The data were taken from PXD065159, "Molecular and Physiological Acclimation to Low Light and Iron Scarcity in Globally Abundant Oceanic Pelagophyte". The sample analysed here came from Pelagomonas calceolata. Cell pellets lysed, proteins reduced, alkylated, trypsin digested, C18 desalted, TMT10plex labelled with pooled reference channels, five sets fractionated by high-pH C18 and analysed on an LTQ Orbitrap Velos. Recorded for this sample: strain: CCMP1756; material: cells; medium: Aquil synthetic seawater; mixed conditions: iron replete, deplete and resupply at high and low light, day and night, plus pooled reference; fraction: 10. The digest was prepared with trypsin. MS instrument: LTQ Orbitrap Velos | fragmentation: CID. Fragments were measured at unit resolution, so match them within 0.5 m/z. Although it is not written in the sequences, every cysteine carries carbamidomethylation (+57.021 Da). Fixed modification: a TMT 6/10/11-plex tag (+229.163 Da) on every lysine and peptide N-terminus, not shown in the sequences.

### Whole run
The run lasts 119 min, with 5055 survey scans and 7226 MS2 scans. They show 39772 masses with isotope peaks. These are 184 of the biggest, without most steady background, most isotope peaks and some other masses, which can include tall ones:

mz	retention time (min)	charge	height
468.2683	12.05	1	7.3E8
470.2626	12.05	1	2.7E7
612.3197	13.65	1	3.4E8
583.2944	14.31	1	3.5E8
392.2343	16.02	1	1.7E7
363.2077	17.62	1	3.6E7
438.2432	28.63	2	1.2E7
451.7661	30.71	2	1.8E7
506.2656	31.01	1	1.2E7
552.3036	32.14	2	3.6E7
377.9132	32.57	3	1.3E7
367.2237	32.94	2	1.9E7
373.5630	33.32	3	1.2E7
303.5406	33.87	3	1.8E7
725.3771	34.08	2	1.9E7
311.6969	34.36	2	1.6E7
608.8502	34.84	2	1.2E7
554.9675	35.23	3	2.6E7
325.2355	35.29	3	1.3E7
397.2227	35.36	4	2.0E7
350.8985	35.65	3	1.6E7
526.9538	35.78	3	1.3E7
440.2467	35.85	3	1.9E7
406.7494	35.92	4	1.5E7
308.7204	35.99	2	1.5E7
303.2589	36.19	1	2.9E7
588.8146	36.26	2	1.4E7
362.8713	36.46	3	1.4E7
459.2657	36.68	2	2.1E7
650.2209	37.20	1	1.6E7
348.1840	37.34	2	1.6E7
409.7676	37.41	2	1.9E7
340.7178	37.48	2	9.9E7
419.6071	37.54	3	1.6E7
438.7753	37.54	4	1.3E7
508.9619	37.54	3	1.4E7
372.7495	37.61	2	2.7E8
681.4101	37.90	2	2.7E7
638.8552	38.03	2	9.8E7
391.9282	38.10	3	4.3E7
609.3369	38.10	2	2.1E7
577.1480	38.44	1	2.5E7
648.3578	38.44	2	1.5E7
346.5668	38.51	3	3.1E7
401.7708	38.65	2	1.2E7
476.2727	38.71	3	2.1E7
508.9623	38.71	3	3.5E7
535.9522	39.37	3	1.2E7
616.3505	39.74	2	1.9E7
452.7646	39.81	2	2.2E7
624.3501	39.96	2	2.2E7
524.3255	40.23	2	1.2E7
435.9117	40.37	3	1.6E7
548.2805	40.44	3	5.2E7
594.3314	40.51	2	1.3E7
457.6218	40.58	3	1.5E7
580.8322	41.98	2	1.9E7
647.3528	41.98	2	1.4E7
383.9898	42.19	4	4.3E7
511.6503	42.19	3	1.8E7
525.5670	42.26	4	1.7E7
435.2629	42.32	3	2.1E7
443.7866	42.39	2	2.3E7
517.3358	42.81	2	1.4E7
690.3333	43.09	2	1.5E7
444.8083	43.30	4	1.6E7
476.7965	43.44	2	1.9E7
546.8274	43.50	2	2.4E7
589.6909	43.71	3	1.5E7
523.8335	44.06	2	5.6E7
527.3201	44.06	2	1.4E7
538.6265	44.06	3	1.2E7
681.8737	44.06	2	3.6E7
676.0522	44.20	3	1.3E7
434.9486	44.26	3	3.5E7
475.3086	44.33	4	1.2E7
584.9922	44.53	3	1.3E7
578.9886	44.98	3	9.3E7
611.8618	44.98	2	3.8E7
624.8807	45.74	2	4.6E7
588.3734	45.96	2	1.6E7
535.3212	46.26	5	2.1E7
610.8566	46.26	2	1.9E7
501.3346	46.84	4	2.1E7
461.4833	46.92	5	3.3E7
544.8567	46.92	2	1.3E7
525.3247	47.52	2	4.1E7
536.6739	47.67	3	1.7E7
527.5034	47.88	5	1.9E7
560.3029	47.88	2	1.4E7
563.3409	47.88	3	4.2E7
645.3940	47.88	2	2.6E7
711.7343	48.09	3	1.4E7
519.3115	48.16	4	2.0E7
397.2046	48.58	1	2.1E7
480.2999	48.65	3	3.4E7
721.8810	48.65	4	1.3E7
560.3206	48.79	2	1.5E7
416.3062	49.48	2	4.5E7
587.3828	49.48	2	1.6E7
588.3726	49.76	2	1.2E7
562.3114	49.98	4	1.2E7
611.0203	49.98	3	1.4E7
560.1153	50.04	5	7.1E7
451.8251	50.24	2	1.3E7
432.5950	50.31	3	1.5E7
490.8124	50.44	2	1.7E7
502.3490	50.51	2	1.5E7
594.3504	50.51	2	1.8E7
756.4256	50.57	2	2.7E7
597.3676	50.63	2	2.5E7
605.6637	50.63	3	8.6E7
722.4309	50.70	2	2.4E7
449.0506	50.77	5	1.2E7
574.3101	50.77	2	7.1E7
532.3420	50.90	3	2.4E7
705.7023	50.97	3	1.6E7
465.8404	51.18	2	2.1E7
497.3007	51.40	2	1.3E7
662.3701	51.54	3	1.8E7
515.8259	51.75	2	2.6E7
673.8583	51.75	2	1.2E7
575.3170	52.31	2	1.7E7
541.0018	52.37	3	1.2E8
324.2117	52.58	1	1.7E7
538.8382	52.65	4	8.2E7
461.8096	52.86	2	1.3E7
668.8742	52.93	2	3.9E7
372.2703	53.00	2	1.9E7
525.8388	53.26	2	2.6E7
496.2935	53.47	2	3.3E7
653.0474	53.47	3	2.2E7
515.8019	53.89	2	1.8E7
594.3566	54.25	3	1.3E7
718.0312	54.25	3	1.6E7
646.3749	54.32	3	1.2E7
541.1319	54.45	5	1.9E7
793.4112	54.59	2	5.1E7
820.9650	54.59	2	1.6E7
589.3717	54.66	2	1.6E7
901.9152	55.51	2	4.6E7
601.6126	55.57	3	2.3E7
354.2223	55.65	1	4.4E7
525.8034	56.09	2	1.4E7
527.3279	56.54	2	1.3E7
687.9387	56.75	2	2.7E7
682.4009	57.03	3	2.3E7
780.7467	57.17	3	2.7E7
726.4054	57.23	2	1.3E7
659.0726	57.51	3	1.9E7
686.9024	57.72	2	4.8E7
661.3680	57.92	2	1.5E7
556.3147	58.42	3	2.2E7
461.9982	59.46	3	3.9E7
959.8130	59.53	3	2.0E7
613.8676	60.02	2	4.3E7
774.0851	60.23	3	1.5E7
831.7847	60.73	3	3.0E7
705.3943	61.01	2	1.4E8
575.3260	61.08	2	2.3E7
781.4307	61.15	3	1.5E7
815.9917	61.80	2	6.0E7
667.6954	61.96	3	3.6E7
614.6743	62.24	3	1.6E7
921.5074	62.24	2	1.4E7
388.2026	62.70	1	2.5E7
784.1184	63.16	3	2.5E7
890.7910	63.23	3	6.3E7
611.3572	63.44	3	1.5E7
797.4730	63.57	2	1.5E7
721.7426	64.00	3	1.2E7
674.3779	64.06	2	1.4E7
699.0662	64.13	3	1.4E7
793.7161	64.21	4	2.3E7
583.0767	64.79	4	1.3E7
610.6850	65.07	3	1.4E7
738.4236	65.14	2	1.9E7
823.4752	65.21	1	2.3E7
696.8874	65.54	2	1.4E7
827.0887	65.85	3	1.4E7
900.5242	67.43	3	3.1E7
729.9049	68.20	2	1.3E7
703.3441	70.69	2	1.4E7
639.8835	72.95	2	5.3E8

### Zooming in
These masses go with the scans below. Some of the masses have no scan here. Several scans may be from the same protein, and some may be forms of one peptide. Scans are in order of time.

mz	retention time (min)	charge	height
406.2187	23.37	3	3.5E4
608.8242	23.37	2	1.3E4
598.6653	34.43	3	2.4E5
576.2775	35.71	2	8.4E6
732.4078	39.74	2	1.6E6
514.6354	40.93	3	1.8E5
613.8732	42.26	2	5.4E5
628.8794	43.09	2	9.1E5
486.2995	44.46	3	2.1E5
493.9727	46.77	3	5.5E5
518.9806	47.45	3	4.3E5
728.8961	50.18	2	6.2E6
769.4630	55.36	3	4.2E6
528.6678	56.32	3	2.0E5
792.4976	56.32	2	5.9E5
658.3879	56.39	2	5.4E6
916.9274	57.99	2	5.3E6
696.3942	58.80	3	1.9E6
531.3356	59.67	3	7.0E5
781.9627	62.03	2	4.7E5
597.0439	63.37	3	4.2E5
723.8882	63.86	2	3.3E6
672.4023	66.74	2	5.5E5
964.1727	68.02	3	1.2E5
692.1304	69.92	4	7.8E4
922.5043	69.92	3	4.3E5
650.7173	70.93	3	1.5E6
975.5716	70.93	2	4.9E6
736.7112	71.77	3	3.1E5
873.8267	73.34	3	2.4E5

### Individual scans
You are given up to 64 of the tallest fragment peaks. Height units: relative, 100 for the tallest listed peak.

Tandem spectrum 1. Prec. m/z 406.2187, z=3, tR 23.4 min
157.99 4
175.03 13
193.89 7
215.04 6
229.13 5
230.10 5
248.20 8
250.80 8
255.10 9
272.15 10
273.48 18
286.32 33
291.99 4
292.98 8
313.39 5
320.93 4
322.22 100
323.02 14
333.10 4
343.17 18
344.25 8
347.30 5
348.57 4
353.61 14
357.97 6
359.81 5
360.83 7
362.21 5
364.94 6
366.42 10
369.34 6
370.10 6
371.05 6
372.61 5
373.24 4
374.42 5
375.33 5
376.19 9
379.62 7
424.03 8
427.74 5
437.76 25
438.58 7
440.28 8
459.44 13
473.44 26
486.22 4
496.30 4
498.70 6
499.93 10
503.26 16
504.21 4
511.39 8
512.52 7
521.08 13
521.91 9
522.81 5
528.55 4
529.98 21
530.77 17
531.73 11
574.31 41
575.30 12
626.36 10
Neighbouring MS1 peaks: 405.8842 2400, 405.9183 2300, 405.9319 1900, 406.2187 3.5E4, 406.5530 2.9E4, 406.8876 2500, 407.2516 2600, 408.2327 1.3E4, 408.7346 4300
Best candidate: RAADACAPR (confidence 99%)
Protein: Conserved oligomeric Golgi complex subunit 4 N-terminal domain-containing protein (PECAL_2P12700, A0A8J2WTZ7)
Ions assigned:
y1 175.03
y2 272.15
y3 343.17
y4 503.26
y5 574.31
b4^2 322.22
b6^2 437.76
b7^2 473.44
y2-NH3 255.10
b2-NH3 440.28
y4+i 504.21
y5+i 575.30

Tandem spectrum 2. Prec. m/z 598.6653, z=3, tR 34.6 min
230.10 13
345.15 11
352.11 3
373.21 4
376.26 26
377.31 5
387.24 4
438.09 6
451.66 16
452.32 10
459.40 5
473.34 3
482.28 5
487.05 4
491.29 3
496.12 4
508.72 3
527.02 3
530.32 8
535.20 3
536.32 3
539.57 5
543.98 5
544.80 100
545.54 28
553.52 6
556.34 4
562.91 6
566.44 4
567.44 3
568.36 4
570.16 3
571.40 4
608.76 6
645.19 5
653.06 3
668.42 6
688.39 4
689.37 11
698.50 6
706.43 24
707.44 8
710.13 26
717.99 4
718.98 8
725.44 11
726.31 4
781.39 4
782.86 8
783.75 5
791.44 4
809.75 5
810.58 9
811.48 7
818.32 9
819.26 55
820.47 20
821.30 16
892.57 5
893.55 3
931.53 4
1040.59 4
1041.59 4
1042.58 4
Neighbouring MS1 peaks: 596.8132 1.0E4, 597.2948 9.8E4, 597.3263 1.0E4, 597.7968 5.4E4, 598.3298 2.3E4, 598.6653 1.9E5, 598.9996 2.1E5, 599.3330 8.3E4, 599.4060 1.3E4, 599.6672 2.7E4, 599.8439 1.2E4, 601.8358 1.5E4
Best candidate: DKAEADQSDK (confidence 99%)
Protein: Heat shock protein 90 (PCAL00307_LOCUS10353, A0A7S3ZUZ5)
Ions assigned:
y1 376.26
y2 491.29
y4 706.43
y6 892.57
y9^2 725.44
b1 345.15
b4^2 451.66
b6^2 544.80
b7^2 608.76
b9^2 710.13
y2-H2O 473.34
y4-H2O 688.39
y4-NH3 689.37
y1+i 377.31
y4+i 707.44
y6+i 893.55

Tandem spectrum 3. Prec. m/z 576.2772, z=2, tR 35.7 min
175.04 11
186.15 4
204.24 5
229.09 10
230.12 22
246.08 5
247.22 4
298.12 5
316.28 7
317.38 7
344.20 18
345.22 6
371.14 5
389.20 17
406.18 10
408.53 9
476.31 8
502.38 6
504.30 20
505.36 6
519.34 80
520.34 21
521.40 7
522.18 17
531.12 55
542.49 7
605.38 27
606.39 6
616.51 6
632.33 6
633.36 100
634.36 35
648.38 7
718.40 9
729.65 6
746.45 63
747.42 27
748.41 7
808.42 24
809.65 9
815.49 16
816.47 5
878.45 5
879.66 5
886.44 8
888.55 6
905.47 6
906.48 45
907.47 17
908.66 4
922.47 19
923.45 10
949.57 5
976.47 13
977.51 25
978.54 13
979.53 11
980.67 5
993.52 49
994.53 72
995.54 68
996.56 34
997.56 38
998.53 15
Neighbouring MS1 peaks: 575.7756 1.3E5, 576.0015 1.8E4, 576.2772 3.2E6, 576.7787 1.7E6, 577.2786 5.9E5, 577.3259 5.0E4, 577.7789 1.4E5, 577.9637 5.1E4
Best candidate: NCELCAR (confidence 99%)
Protein: UDP-glucose 6-dehydrogenase (PCAL00307_LOCUS2929, A0A7S3ZM88)
Ions assigned:
y1 175.04
y2 246.08
y3 406.18
y4 519.34
y5 648.38
y6 808.42
b1 344.20
b2 504.30
b3 633.36
b4 746.45
b5 906.48
b6 977.51
y3-NH3 389.20
y4-NH3 502.38
b5-H2O 888.55
a1 316.28
a2 476.31
a3 605.38
a4 718.40
a5 878.45
a6 949.57
b2+i 505.36
y4+i 520.34
b3+i 634.36
b4+i 747.42
b5+i 907.47
b6+i 978.54

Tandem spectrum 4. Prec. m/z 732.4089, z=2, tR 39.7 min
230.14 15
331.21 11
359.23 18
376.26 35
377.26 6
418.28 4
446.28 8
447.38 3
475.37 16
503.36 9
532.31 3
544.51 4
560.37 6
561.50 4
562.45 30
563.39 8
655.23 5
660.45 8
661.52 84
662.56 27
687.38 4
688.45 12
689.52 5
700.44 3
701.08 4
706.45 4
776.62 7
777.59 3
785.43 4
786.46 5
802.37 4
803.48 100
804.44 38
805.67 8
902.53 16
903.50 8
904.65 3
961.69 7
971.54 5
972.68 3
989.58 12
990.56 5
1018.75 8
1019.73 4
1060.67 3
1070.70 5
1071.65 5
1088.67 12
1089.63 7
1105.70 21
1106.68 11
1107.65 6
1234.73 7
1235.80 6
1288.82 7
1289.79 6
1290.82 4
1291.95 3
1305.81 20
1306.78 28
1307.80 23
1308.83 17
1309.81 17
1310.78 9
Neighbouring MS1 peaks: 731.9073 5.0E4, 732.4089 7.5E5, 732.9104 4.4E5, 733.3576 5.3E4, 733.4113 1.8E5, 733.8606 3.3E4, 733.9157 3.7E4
Best candidate: ESGGQDVSVK (confidence 99%)
Protein: K Homology domain-containing protein (PECAL_1P17160, A0A8J2S6H3)
Ions assigned:
y1 376.26
y3 562.45
y4 661.52
y5 776.62
y7 961.69
y8 1018.75
y9 1105.70
b1 359.23
b2 446.28
b3 503.36
b4 560.37
b5 688.45
b6 803.48
b7 902.53
b8 989.58
b9 1088.67
b6-H2O 785.43
b6-NH3 786.46
b8-H2O 971.54
b9-H2O 1070.70
a1 331.21
a2 418.28
a4 532.31
a5 660.45
a9 1060.67
a3 or y2 475.37
y1+i 377.26
b2+i 447.38
y3+i 563.39
y4+i 662.56
b5+i 689.52
y5+i 777.59
b6+i 804.44
b7+i 903.50
b8+i 990.56
y8+i 1019.73
b9+i 1089.63
y9+i 1106.68

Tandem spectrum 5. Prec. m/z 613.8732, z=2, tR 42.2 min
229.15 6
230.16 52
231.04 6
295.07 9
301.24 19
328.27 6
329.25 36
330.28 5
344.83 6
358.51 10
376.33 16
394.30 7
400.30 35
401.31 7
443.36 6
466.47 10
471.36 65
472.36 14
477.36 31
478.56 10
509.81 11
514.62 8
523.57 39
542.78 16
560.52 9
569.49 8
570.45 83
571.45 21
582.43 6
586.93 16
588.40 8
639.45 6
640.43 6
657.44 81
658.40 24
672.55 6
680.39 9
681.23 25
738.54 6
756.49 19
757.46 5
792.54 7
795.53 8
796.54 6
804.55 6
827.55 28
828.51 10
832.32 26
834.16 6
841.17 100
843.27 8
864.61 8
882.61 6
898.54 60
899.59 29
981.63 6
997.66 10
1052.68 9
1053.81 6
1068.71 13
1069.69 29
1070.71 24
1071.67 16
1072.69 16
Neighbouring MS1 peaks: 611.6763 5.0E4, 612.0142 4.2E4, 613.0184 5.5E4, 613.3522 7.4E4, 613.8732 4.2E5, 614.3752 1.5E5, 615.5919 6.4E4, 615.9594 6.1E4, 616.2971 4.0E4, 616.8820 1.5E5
Best candidate: VAAVPAGSVAR (confidence 99%)
Protein: a variant or close relative of WWE domain-containing protein (PCAL00307_LOCUS4439, A0A7S3ZNS1)
Ions assigned:
y7 657.44
y8 756.49
y9 827.55
y10 898.54
b1 329.25
b2 400.30
b3 471.36
b4 570.45
b7 795.53
b8 882.61
b9 981.63
b10 1052.68
y2-NH3 229.15
y3-NH3 328.27
y7-NH3 640.43
b8-H2O 864.61
a1 301.24
a3 443.36
b2+i 401.31
b3+i 472.36
b4+i 571.45
y7+i 658.40
y8+i 757.46
y9+i 828.51
y10+i 899.59
b10+i 1053.81

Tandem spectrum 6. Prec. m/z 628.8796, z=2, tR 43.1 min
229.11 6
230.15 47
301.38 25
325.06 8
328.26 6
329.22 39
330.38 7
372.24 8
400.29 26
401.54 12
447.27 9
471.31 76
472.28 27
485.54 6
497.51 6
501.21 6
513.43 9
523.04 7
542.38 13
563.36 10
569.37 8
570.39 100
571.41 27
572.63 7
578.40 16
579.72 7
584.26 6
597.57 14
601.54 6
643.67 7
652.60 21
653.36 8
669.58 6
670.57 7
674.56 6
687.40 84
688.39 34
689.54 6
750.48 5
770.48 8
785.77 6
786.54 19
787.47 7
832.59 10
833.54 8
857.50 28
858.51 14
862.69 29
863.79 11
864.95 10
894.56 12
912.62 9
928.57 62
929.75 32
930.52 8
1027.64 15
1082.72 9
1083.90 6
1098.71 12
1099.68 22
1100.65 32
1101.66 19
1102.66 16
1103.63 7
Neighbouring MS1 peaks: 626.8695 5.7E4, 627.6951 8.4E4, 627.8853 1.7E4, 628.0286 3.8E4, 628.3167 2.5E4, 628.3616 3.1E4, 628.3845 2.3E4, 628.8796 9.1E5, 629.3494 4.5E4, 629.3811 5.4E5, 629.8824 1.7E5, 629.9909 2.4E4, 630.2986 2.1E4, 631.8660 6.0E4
Best candidate: VAAVPTGSVAR (confidence 95%)
Protein: WWE domain-containing protein (PCAL00307_LOCUS4439, A0A7S3ZNS1)
Ions assigned:
y7 687.40
y8 786.54
y9 857.50
y10 928.57
b1 329.22
b2 400.29
b3 471.31
b4 570.39
b8 912.62
b10 1082.72
y2-NH3 229.11
y3-NH3 328.26
b6-H2O 750.48
b8-H2O 894.56
a1 301.38
a2 372.24
a4 542.38
b4+i 571.41
y7+i 688.39
y8+i 787.47
y9+i 858.51
y10+i 929.75
b10+i 1083.90

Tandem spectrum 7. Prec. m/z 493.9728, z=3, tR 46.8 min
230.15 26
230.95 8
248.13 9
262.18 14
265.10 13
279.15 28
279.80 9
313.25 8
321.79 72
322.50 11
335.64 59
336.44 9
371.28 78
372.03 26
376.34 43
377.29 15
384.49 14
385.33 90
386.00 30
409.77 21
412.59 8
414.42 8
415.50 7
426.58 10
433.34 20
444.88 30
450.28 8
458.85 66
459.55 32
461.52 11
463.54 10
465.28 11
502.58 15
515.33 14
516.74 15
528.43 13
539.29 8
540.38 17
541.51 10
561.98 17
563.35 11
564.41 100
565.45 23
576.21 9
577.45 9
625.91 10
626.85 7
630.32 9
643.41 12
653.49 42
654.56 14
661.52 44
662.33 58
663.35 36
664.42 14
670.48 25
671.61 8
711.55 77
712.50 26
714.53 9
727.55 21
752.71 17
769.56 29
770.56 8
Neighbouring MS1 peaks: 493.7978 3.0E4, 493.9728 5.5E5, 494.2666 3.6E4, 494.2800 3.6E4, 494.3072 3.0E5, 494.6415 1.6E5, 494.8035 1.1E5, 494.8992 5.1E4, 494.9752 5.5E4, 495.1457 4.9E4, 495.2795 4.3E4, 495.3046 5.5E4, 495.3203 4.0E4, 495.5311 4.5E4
Best candidate: RGNLVFSTK (confidence 99%)
Protein: UDP-glucose 6-dehydrogenase (PCAL00307_LOCUS2929, A0A7S3ZM88)
Ions assigned:
y1 376.34
y3 564.41
y4 711.55
b4 670.48
b4^2 335.64
b5 769.56
b5^2 385.33
b6^2 458.85
b7^2 502.58
b3-NH3 540.38
y1+i 377.29
y3+i 565.45
b4+i 671.61
y4+i 712.50
b5+i 770.56

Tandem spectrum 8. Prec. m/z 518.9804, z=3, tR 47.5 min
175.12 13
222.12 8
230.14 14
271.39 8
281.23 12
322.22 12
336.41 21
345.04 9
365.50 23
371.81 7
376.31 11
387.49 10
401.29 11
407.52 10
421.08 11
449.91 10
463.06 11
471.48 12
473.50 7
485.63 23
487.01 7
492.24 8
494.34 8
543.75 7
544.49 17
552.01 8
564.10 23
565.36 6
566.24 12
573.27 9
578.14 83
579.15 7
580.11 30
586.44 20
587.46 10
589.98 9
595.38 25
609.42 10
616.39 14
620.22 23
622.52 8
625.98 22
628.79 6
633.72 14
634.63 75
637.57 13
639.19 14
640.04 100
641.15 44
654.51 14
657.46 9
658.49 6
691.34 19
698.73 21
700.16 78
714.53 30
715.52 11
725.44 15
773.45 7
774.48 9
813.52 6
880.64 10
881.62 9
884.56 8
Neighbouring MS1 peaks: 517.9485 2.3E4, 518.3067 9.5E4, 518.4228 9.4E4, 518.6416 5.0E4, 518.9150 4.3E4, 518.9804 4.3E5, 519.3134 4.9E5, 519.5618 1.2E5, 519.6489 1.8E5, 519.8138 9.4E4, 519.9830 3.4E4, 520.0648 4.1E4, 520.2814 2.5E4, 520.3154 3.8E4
Best candidate: GRVEAVGAGQLLR (confidence 99%)
Protein: Phosphoglycerate mutase (PECAL_5P13310, A0A8J2SZQ2)
Ions assigned:
y1 175.12
y3 401.29
y5 586.44
y6 657.46
y7 714.53
y8 813.52
y8^2 407.52
y9 884.56
b2^2 222.12
b4^2 336.41
b5^2 371.81
b7^2 449.91
b8^2 485.63
b10^2 578.14
b11^2 634.63
b5-NH3 725.44
y5+i 587.46
y7+i 715.52

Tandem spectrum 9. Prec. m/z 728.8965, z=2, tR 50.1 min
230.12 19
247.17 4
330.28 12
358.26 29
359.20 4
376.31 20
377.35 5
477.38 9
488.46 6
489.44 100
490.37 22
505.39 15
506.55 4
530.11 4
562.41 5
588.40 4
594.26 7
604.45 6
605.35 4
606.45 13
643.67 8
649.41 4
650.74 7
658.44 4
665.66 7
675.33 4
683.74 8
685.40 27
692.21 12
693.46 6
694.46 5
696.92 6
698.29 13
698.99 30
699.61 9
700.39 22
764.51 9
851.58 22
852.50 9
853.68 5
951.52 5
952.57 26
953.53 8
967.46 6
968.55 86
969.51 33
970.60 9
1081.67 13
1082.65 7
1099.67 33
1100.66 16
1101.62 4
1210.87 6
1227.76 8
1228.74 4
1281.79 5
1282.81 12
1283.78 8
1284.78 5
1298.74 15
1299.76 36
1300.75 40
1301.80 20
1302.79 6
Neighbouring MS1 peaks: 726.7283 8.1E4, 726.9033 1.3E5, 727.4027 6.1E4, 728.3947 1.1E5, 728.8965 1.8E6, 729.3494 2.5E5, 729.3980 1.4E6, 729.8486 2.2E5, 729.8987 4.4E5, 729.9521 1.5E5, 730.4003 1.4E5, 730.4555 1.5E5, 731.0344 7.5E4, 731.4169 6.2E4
Best candidate: QFTSCDLK (confidence 99%)
Protein: Uncharacterized protein (PECAL_6P08700, A0A8J2X4P5)
Ions assigned:
y1 376.31
y2 489.44
y3 604.45
y4 764.51
y5 851.58
y6 952.57
y7 1099.67
b1 358.26
b2 505.39
b3 606.45
b4 693.46
b6 968.55
b2-NH3 488.46
b3-H2O 588.40
b6-NH3 951.52
a1 330.28
a2 477.38
b7 or y7-H2O 1081.67
b1+i 359.20
y1+i 377.35
y2+i 490.37
b2+i 506.55
y5+i 852.50
y6+i 953.53
b6+i 969.51
y7+i 1100.66

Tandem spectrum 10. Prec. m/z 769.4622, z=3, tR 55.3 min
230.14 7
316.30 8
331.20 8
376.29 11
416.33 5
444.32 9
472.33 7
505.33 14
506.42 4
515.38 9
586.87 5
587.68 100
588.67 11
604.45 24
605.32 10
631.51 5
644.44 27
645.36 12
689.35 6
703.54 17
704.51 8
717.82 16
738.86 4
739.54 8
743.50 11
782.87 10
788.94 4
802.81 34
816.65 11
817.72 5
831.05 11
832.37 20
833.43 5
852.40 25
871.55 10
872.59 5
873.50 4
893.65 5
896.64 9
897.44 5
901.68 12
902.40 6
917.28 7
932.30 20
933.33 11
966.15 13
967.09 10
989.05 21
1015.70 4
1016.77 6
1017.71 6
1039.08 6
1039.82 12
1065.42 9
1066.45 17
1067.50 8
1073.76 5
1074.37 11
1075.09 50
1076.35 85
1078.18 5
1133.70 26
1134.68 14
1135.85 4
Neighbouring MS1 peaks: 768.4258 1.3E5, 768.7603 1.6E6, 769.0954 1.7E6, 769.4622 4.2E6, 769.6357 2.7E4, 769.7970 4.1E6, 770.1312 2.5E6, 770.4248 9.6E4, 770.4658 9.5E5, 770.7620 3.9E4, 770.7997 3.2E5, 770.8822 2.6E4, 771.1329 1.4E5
Best candidate: TIAEVSTSDKIVVEK (confidence 99%)
Protein: UDP-glucose 6-dehydrogenase (PCAL00307_LOCUS2929, A0A7S3ZM88)
Ions assigned:
y1 376.29
y2 505.33
y3 604.45
y4 703.54
y5 816.65
y6^2 587.68
y10^2 782.87
y11^2 832.37
y12^2 896.64
y13^2 932.30
y14^2 989.05
b1 331.20
b2 444.32
b3 515.38
b4 644.44
b5 743.50
b9 1133.70
b11^2 802.81
b12^2 852.40
b13^2 901.68
b14^2 966.15
a2 416.33
y2+i 506.42
y3+i 605.32
b4+i 645.36
y4+i 704.51
y5+i 817.72
b9+i 1134.68

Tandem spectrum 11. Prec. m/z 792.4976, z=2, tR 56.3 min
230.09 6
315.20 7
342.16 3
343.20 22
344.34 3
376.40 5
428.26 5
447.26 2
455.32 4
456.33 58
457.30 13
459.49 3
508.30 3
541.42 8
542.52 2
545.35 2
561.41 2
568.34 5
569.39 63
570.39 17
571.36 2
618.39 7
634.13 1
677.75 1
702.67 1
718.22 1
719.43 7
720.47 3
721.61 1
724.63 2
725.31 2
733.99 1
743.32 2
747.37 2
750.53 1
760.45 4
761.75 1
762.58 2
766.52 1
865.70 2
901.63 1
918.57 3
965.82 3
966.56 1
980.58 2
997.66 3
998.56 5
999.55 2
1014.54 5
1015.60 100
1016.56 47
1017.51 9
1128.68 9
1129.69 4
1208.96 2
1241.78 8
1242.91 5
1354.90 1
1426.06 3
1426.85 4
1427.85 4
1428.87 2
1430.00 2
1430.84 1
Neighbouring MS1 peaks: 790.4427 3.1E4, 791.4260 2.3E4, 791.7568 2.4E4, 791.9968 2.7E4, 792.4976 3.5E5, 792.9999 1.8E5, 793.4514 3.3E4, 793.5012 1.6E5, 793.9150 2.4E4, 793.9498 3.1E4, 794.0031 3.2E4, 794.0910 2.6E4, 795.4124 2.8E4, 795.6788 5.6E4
Best candidate: ILIPQATGNAK (confidence 99%)
Protein: K Homology domain-containing protein (PECAL_1P17160, A0A8J2S6H3)
Ions assigned:
y1 376.40
y2 447.26
y3 561.41
y4 618.39
y5 719.43
y7 918.57
y8 1015.60
y8^2 508.30
y9 1128.68
y10 1241.78
b1 343.20
b2 456.33
b3 569.39
b6 865.70
y8-H2O 997.66
y8-NH3 998.56
a1 315.20
a2 428.26
a3 541.42
b2+i 457.30
b3+i 570.39
y5+i 720.47
y8-NH3+i 999.55
y8+i 1016.56
y9+i 1129.69
y10+i 1242.91

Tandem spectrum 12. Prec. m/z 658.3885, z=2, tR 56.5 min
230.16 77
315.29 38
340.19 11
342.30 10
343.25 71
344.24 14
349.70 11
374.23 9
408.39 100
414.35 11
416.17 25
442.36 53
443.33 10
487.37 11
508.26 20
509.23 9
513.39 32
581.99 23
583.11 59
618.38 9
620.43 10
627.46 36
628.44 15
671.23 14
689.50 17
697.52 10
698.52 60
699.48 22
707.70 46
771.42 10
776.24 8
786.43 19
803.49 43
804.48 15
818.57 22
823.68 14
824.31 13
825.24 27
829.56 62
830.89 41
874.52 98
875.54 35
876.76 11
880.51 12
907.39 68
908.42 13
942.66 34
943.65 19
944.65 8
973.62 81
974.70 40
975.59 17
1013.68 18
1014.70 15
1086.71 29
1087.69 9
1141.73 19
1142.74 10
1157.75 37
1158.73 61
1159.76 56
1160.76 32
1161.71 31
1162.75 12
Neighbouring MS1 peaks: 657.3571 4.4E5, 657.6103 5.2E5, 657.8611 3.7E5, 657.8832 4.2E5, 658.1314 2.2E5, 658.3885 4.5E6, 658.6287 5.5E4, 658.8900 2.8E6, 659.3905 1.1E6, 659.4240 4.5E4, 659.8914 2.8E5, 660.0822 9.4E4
Best candidate: LVANAMLAQR (confidence 99%)
Protein: UDP-glucose 6-dehydrogenase (PCAL00307_LOCUS2929, A0A7S3ZM88)
Ions assigned:
y3 374.23
y4 487.37
y5 618.38
y6 689.50
y7 803.49
y8 874.52
y9 973.62
b1 343.25
b2 442.36
b3 513.39
b4 627.46
b5 698.52
b6 829.56
b7 942.66
b8 1013.68
b9 1141.73
y7-NH3 786.43
a1 315.29
a2 414.35
b2+i 443.33
b4+i 628.44
b5+i 699.48
y7+i 804.48
y8+i 875.54
b7+i 943.65
y9+i 974.70
b8+i 1014.70
b9+i 1142.74

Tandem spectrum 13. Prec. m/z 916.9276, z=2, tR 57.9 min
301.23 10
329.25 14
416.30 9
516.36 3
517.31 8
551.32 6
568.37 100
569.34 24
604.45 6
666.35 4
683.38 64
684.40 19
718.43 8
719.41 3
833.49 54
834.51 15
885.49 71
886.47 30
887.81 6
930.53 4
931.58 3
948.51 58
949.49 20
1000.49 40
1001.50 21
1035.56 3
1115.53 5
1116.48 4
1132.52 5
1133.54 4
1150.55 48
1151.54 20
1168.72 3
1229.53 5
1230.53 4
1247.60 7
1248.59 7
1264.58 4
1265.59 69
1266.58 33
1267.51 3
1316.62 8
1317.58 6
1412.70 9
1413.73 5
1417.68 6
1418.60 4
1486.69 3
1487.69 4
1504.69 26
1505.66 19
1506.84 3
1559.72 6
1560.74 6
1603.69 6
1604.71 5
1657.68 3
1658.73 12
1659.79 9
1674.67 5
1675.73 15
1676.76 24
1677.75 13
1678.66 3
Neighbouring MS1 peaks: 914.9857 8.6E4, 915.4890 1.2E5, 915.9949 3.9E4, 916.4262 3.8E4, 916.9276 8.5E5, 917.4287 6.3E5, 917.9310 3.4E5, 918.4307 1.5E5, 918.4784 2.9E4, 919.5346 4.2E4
Best candidate: VSTSNDDSDDFFVR (confidence 99%)
Protein: Uncharacterized protein (PECAL_6P08700, A0A8J2X4P5)
Ions assigned:
y4 568.37
y5 683.38
y7 885.49
y8 1000.49
y9 1115.53
y10 1229.53
y11 1316.62
y12 1417.68
y13 1504.69
b1 329.25
b2 416.30
b3 517.31
b4 604.45
b5 718.43
b6 833.49
b7 948.51
b8 1035.56
b9 1150.55
b10 1265.59
b11 1412.70
b12 1559.72
b13 1658.73
y4-NH3 551.32
y5-NH3 666.35
y13-H2O 1486.69
y13-NH3 1487.69
b7-H2O 930.53
b9-H2O 1132.52
b10-H2O 1247.60
b10-NH3 1248.59
a1 301.23
y4+i 569.34
y5+i 684.40
b5+i 719.41
b6+i 834.51
y7+i 886.47
b7+i 949.49
y8+i 1001.50
y9+i 1116.48
b9+i 1151.54
y10+i 1230.53
b10+i 1266.58
y11+i 1317.58
b11+i 1413.73
y12+i 1418.60
y13+i 1505.66
b12+i 1560.74
b13+i 1659.79

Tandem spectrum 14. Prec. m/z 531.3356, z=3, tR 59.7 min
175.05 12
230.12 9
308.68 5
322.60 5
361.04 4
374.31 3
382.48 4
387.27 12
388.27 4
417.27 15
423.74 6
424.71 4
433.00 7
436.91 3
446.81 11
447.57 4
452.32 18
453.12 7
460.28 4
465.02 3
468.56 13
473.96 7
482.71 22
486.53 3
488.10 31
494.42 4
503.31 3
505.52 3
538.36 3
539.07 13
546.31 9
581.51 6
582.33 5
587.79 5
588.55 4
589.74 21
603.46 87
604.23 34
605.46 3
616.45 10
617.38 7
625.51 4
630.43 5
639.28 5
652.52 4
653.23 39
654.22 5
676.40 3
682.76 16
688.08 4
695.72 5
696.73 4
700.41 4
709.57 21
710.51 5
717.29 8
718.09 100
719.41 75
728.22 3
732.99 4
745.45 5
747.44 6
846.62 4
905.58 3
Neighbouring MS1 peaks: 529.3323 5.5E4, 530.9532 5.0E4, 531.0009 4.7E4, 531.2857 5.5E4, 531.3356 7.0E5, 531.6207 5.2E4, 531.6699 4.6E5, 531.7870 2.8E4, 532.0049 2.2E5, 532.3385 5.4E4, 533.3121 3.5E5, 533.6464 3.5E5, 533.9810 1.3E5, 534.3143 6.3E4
Best candidate: GKFTALEVLR (confidence 65%)
Protein: Uncharacterized protein (PECAL_1P32340, A0A8J2S976), if the peptide is right
Ions assigned:
y1 175.05
y3 387.27
y6 700.41
b4^2 446.81
b5^2 482.71
b6^2 539.07
b7^2 603.46
b9^2 709.57
a2 616.45
b8^2 or y9^2 653.23
y3+i 388.27

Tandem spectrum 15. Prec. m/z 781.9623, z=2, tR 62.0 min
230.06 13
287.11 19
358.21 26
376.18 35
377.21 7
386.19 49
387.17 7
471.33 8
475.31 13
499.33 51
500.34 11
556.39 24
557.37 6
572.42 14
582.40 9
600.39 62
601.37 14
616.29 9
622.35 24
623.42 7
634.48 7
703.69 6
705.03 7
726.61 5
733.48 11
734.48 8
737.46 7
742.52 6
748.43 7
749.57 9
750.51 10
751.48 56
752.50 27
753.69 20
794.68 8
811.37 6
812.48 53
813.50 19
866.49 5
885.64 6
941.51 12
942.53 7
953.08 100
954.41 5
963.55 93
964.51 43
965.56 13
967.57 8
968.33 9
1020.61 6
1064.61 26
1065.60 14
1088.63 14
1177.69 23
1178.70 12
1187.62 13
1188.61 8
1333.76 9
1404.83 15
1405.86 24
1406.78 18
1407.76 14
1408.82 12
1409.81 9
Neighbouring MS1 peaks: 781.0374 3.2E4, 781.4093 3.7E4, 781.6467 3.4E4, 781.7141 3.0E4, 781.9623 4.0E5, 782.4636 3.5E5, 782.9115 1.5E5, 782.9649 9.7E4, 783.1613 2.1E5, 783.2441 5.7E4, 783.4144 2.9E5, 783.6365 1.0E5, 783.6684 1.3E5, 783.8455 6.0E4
Best candidate: GVLTPDEFVK (confidence 99%)
Protein: Autophagy-related protein 3 (PCAL00307_LOCUS6165, A0A7S3ZQJ5)
Ions assigned:
y1 376.18
y2 475.31
y3 622.35
y4 751.48
y5 866.49
y6 963.55
y7 1064.61
y8 1177.69
b1 287.11
b2 386.19
b3 499.33
b4 600.39
b6 812.48
b7 941.51
b8 1088.63
b9 1187.62
y4-H2O 733.48
b4-H2O 582.40
a3 471.33
a4 572.42
a2 or y1-H2O 358.21
y1+i 377.21
b2+i 387.17
b3+i 500.34
b4+i 601.37
y3+i 623.42
y4+i 752.50
b6+i 813.50
b7+i 942.53
y6+i 964.51
y7+i 1065.60
y8+i 1178.70
b9+i 1188.61

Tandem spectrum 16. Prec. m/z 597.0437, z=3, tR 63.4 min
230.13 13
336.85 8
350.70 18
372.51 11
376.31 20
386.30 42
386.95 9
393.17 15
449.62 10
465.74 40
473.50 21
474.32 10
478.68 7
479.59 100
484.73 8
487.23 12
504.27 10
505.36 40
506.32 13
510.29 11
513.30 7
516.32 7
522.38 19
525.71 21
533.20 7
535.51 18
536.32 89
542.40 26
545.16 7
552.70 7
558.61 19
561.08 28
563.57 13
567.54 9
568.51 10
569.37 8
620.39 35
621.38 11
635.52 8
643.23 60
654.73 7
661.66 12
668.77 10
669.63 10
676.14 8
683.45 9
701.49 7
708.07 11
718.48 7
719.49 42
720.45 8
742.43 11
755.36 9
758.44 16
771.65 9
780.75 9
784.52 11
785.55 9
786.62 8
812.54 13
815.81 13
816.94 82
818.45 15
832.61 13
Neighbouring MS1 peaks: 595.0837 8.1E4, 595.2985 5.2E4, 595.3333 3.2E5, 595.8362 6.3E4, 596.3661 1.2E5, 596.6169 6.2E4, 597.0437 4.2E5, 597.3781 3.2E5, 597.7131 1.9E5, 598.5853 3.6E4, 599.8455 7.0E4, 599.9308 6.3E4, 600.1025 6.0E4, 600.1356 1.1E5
Best candidate: KLAWLVDEK (confidence 99%)
Protein: glutamate--tRNA ligase (PECAL_4P22580, A0A8J2SQK3)
Ions assigned:
y1 376.31
y2 505.36
y3 620.39
y4 719.49
y5 832.61
y6^2 510.29
b3 771.65
b3^2 386.30
b4^2 479.59
b7^2 643.23
y4-H2O 701.49
b5^2 or y7-H2O^2 536.32
y2+i 506.32
y3+i 621.38
y4+i 720.45

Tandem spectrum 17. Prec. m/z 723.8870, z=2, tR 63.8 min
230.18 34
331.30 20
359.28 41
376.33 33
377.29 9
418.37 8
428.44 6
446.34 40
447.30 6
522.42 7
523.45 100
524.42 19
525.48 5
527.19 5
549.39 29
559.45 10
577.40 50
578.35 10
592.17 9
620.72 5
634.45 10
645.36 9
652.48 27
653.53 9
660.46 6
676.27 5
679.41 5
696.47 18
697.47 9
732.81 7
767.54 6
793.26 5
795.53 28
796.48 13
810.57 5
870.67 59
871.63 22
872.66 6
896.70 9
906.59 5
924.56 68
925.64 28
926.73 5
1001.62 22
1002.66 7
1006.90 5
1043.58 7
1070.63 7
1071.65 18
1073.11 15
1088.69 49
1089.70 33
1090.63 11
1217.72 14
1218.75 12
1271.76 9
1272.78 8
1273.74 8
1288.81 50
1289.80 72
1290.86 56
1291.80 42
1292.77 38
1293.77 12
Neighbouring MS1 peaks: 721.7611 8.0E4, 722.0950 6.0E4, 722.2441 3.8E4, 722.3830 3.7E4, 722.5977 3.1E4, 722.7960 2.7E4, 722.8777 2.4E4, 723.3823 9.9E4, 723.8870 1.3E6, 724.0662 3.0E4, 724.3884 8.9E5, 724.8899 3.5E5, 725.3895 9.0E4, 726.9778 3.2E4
Best candidate: ESMFAEFK (confidence 99%)
Protein: UDP-glucose 6-dehydrogenase (PCAL00307_LOCUS2929, A0A7S3ZM88)
Ions assigned:
y1 376.33
y2 523.45
y3 652.48
y5 870.67
y6 1001.62
y7 1088.69
b1 359.28
b2 446.34
b3 577.40
b5 795.53
b6 924.56
b7 1071.65
y3-H2O 634.45
y7-H2O 1070.63
b2-H2O 428.44
b3-H2O 559.45
b6-H2O 906.59
a1 331.30
a2 418.37
a3 549.39
a4 696.47
a5 767.54
a7 1043.58
y1+i 377.29
b2+i 447.30
y2+i 524.42
b3+i 578.35
y3+i 653.53
b5+i 796.48
y5+i 871.63
b6+i 925.64
y6+i 1002.66
y7+i 1089.70

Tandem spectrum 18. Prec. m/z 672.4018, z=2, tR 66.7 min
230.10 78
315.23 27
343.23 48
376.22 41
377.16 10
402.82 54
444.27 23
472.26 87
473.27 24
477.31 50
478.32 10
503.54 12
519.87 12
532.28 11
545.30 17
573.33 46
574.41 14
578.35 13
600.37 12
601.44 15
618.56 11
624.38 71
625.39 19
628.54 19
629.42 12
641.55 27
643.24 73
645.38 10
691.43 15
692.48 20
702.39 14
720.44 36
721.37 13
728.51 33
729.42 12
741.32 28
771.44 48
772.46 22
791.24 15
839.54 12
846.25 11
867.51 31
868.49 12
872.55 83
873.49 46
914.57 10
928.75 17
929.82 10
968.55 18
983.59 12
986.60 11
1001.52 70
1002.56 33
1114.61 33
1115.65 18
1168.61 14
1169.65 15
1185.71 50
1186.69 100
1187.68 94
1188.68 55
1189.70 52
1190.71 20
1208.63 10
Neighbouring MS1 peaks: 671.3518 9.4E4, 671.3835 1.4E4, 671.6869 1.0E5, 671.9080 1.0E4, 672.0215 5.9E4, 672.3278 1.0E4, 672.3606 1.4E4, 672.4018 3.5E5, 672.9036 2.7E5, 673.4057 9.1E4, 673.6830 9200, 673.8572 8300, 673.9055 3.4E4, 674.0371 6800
Best candidate: LETFFTK (confidence 99%)
Protein: Sodium/calcium exchanger membrane region domain-containing protein (PCAL00307_LOCUS14652, A0A7S3ZZR4)
Ions assigned:
y1 376.22
y2 477.31
y3 624.38
y4 771.44
y5 872.55
y6 1001.52
b1 343.23
b2 472.26
b3 573.33
b4 720.44
b5 867.51
b6 968.55
b4-H2O 702.39
a1 315.23
a2 444.27
a3 545.30
y1+i 377.16
b2+i 473.27
y2+i 478.32
b3+i 574.41
y3+i 625.39
b4+i 721.37
y4+i 772.46
b5+i 868.49
y5+i 873.49
y6+i 1002.56

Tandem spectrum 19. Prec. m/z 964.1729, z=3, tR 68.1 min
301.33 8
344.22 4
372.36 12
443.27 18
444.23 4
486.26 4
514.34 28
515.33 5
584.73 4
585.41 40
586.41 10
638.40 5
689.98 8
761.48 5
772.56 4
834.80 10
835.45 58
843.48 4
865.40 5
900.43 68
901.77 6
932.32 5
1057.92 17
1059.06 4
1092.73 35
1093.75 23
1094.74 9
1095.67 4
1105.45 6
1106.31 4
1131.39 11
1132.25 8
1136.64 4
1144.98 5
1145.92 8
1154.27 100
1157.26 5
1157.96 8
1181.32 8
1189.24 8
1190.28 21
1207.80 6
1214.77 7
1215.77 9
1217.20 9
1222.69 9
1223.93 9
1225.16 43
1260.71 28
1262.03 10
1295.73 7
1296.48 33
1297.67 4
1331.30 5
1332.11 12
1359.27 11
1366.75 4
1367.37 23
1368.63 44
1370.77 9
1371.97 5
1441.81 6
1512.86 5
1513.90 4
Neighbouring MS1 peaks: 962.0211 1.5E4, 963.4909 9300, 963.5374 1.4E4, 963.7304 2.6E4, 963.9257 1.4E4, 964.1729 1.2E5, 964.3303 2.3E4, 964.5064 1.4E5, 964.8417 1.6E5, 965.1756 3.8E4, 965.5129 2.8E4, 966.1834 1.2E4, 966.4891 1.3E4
Best candidate: AAAAAPPVSAADRAAYDEWFVATLAR (confidence 99%)
Protein: WWE domain-containing protein (PCAL00307_LOCUS4439, A0A7S3ZNS1)
Ions assigned:
y9 1092.73
y11 1370.77
y12 1441.81
y13 1512.86
y22^2 1189.24
y25^2 1295.73
b1 301.33
b2 372.36
b3 443.27
b4 514.34
b5 585.41
b12 1222.69
b13^2 689.98
b17^2 900.43
b19^2 1057.92
b20^2 1131.39
y23-H2O^2 1215.77
a2 344.22
b3+i 444.23
b4+i 515.33
b5+i 586.41
y9+i 1093.75
y11+i 1371.97
y13+i 1513.90

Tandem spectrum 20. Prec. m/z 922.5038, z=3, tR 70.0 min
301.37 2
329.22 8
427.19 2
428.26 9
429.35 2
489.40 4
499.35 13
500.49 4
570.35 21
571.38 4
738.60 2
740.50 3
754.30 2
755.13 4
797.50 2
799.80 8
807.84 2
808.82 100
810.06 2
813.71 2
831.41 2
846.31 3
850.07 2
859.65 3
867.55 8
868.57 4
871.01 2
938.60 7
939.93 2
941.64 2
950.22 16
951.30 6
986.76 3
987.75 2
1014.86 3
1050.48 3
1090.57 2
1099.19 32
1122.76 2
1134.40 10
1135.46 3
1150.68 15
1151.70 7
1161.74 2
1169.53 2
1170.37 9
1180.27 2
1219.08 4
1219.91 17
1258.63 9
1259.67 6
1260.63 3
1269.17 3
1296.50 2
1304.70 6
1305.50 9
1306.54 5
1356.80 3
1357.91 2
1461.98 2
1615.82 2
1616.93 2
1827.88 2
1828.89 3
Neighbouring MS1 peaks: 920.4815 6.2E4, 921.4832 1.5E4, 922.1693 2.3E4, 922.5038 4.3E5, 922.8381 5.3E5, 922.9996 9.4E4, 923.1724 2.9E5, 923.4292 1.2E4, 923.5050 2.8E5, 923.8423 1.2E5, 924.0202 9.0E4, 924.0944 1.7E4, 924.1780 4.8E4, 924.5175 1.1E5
Best candidate: VVAAPAEAPDKPSNFFSGLFSR (confidence 99%)
Protein: Uncharacterized protein (PECAL_1P32340, A0A8J2S976)
Ions assigned:
y11 1258.63
y12 1615.82
y12^2 808.82
y14 1827.88
y15^2 950.22
y19^2 1134.40
y20^2 1169.53
y21^2 1219.08
b1 329.22
b2 428.26
b3 499.35
b4 570.35
b7 867.55
b8 938.60
b10 1150.68
b19-H2O^2 1170.37
a1 301.37
b2+i 429.35
b3+i 500.49
b4+i 571.38
b7+i 868.57
b10+i 1151.70
y11+i 1259.67
y12+i 1616.93

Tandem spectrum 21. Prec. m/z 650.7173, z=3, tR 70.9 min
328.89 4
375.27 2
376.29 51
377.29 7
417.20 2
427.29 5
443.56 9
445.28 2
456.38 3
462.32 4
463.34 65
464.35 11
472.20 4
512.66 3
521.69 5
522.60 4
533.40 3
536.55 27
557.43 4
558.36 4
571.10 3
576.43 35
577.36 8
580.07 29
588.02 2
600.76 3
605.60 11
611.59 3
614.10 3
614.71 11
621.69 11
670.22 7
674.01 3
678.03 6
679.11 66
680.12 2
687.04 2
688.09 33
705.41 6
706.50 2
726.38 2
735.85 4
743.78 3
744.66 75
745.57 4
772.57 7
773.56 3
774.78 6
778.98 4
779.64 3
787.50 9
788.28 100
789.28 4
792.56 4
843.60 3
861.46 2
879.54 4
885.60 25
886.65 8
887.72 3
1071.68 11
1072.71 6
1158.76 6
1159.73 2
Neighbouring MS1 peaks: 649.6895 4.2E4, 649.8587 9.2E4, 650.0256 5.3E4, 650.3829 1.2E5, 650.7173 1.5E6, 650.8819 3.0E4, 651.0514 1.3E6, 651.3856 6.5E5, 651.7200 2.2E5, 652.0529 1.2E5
Best candidate: ILTTNLWSSELSK (confidence 99%)
Protein: UDP-glucose 6-dehydrogenase (PCAL00307_LOCUS2929, A0A7S3ZM88)
Ions assigned:
y1 376.29
y2 463.34
y3 576.43
y4 705.41
y5 792.56
y6 879.54
y7^2 533.40
b2 456.38
b3 557.43
b5 772.57
b6 885.60
b6^2 443.56
b7 1071.68
b7^2 536.55
b8 1158.76
b8^2 580.07
b10^2 688.09
b11^2 744.66
b12^2 788.28
y2-H2O 445.28
b9-H2O^2 614.71
b10-H2O^2 679.11
y1+i 377.29
y2+i 464.35
y3+i 577.36
y4+i 706.50
b5+i 773.56
b6+i 886.65
b7+i 1072.71
b8+i 1159.73

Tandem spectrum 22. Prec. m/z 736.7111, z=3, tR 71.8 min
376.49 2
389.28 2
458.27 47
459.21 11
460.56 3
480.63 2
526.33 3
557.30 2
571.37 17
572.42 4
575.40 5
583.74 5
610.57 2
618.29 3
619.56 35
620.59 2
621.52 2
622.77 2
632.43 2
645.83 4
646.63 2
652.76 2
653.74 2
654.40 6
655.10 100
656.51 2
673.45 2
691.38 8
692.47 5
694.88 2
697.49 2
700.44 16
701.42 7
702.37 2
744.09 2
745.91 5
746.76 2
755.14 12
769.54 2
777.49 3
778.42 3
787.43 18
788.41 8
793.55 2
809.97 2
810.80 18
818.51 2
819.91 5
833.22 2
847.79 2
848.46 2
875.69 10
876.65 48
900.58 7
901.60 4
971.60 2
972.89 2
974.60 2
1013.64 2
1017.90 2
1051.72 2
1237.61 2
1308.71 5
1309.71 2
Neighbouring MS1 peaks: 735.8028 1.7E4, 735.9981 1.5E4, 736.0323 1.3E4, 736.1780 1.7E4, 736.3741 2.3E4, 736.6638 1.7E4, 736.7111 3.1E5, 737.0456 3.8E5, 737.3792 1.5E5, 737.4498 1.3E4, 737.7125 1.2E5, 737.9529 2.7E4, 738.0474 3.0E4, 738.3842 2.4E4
Best candidate: CSTLSCLDAAISELPVSR (confidence 99%)
Protein: Uncharacterized protein (PECAL_4P11370, A0A8J2WN65)
Ions assigned:
y4 458.27
y5 571.37
y6 700.44
y7 787.43
y8 900.58
y9 971.60
b4 691.38
b5 778.42
b9 1237.61
b9^2 619.56
b10 1308.71
b10^2 655.10
b12^2 755.14
b14^2 875.69
b10-H2O^2 645.83
b12-H2O^2 745.91
b13-H2O^2 or b13-NH3^2 810.80
y5+i 572.42
y6+i 701.42
y7+i 788.41
y8+i 901.60
b10+i 1309.71

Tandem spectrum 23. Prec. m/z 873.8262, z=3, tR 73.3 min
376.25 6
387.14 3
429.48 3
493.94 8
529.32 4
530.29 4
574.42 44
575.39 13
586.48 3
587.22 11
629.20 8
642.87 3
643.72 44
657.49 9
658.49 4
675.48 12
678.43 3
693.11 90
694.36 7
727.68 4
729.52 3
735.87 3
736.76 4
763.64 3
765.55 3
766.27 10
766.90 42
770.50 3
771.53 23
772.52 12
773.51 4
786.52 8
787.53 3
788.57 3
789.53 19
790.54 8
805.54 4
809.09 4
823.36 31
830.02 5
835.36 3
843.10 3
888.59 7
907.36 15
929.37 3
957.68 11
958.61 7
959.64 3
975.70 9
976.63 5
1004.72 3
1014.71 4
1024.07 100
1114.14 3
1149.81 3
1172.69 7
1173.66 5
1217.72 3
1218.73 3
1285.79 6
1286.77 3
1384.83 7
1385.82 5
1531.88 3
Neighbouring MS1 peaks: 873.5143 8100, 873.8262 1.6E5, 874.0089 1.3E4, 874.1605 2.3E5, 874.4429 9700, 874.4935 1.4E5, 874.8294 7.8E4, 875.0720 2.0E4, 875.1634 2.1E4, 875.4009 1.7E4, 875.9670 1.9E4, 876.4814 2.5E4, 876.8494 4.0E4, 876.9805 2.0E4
Best candidate: INESIAEADIVFISVNTPTK (confidence 99%)
Protein: UDP-glucose 6-dehydrogenase (PCAL00307_LOCUS2929, A0A7S3ZM88)
Ions assigned:
y1 376.25
y3 574.42
y4 675.48
y5 789.53
y6 888.59
y7 975.70
b3 586.48
b5 786.52
b9 1172.69
b10 1285.79
b10^2 643.72
b11 1384.83
b11^2 693.11
b12 1531.88
b12^2 766.90
b13^2 823.36
y4-H2O 657.49
y5-H2O 771.53
y7-H2O 957.68
y9-H2O 1217.72
b15-H2O^2 907.36
b17-H2O^2 1014.71
y3+i 575.39
b5+i 787.53
y5+i 790.54
y7+i 976.63
b9+i 1173.66
b10+i 1286.77
b11+i 1385.82

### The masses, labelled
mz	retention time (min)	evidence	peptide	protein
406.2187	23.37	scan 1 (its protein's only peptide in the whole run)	RAADACAPR	Conserved oligomeric Golgi complex subunit 4 N-terminal domain-containing protein (A0A8J2WTZ7) (rests on one peptide)
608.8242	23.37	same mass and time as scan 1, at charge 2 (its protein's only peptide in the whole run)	RAADACAPR	Conserved oligomeric Golgi complex subunit 4 N-terminal domain-containing protein (A0A8J2WTZ7) (rests on one peptide)
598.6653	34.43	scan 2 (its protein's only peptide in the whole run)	DKAEADQSDK	Heat shock protein 90 (A0A7S3ZUZ5) (rests on one peptide)
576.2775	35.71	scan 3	NCELCAR	UDP-glucose 6-dehydrogenase (A0A7S3ZM88)
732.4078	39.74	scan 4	ESGGQDVSVK	K Homology domain-containing protein (A0A8J2S6H3)
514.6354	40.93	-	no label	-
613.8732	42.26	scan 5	VAAVPAGSVAR	a variant or close relative of WWE domain-containing protein (A0A7S3ZNS1)
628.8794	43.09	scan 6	VAAVPTGSVAR	WWE domain-containing protein (A0A7S3ZNS1)
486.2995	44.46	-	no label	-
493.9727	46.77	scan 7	RGNLVFSTK	UDP-glucose 6-dehydrogenase (A0A7S3ZM88)
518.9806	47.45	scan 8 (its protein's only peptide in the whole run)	GRVEAVGAGQLLR	Phosphoglycerate mutase (A0A8J2SZQ2) (rests on one peptide)
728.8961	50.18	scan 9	QFTSCDLK	Uncharacterized protein (A0A8J2X4P5)
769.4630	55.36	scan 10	TIAEVSTSDKIVVEK	UDP-glucose 6-dehydrogenase (A0A7S3ZM88)
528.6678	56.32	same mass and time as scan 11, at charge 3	ILIPQATGNAK	K Homology domain-containing protein (A0A8J2S6H3)
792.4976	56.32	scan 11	ILIPQATGNAK	K Homology domain-containing protein (A0A8J2S6H3)
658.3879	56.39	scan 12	LVANAMLAQR	UDP-glucose 6-dehydrogenase (A0A7S3ZM88)
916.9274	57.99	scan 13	VSTSNDDSDDFFVR	Uncharacterized protein (A0A8J2X4P5)
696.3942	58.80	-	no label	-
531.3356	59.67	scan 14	GKFTALEVLR (uncertain)	Uncharacterized protein (A0A8J2S976), if the peptide is right
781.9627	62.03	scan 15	GVLTPDEFVK	Autophagy-related protein 3 (A0A7S3ZQJ5)
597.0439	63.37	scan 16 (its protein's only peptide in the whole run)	KLAWLVDEK	glutamate--tRNA ligase (A0A8J2SQK3) (rests on one peptide)
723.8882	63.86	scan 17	ESMFAEFK	UDP-glucose 6-dehydrogenase (A0A7S3ZM88)
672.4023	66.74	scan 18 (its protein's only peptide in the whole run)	LETFFTK	Sodium/calcium exchanger membrane region domain-containing protein (A0A7S3ZZR4) (rests on one peptide)
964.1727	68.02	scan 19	AAAAAPPVSAADRAAYDEWFVATLAR	WWE domain-containing protein (A0A7S3ZNS1)
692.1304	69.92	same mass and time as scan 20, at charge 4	VVAAPAEAPDKPSNFFSGLFSR	Uncharacterized protein (A0A8J2S976)
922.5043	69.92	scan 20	VVAAPAEAPDKPSNFFSGLFSR	Uncharacterized protein (A0A8J2S976)
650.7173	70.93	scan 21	ILTTNLWSSELSK	UDP-glucose 6-dehydrogenase (A0A7S3ZM88)
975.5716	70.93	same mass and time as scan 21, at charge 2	ILTTNLWSSELSK	UDP-glucose 6-dehydrogenase (A0A7S3ZM88)
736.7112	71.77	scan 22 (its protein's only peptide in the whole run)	CSTLSCLDAAISELPVSR	Uncharacterized protein (A0A8J2WN65) (rests on one peptide)
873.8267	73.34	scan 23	INESIAEADIVFISVNTPTK	UDP-glucose 6-dehydrogenase (A0A7S3ZM88)

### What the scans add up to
- Scans 3, 7, 10, 12, 17, 21 and 23: 7 peptides of UDP-glucose 6-dehydrogenase (PCAL00307_LOCUS2929, A0A7S3ZM88). These scans cover residues 156-184, 198-219, 298-320 and 464-471 of its 560 residues.
- Scans 4 and 11: 2 peptides of K Homology domain-containing protein (PECAL_1P17160, A0A8J2S6H3). These scans cover residues 70-79 and 686-696 of its 991 residues.
- Scans 5, 6 and 19: 3 peptides of WWE domain-containing protein (PCAL00307_LOCUS4439, A0A7S3ZNS1) or of its close relatives.
- Scans 9 and 13: 2 peptides of Uncharacterized protein (PECAL_6P08700, A0A8J2X4P5). These scans cover residues 138-145 and 414-427 of its 893 residues.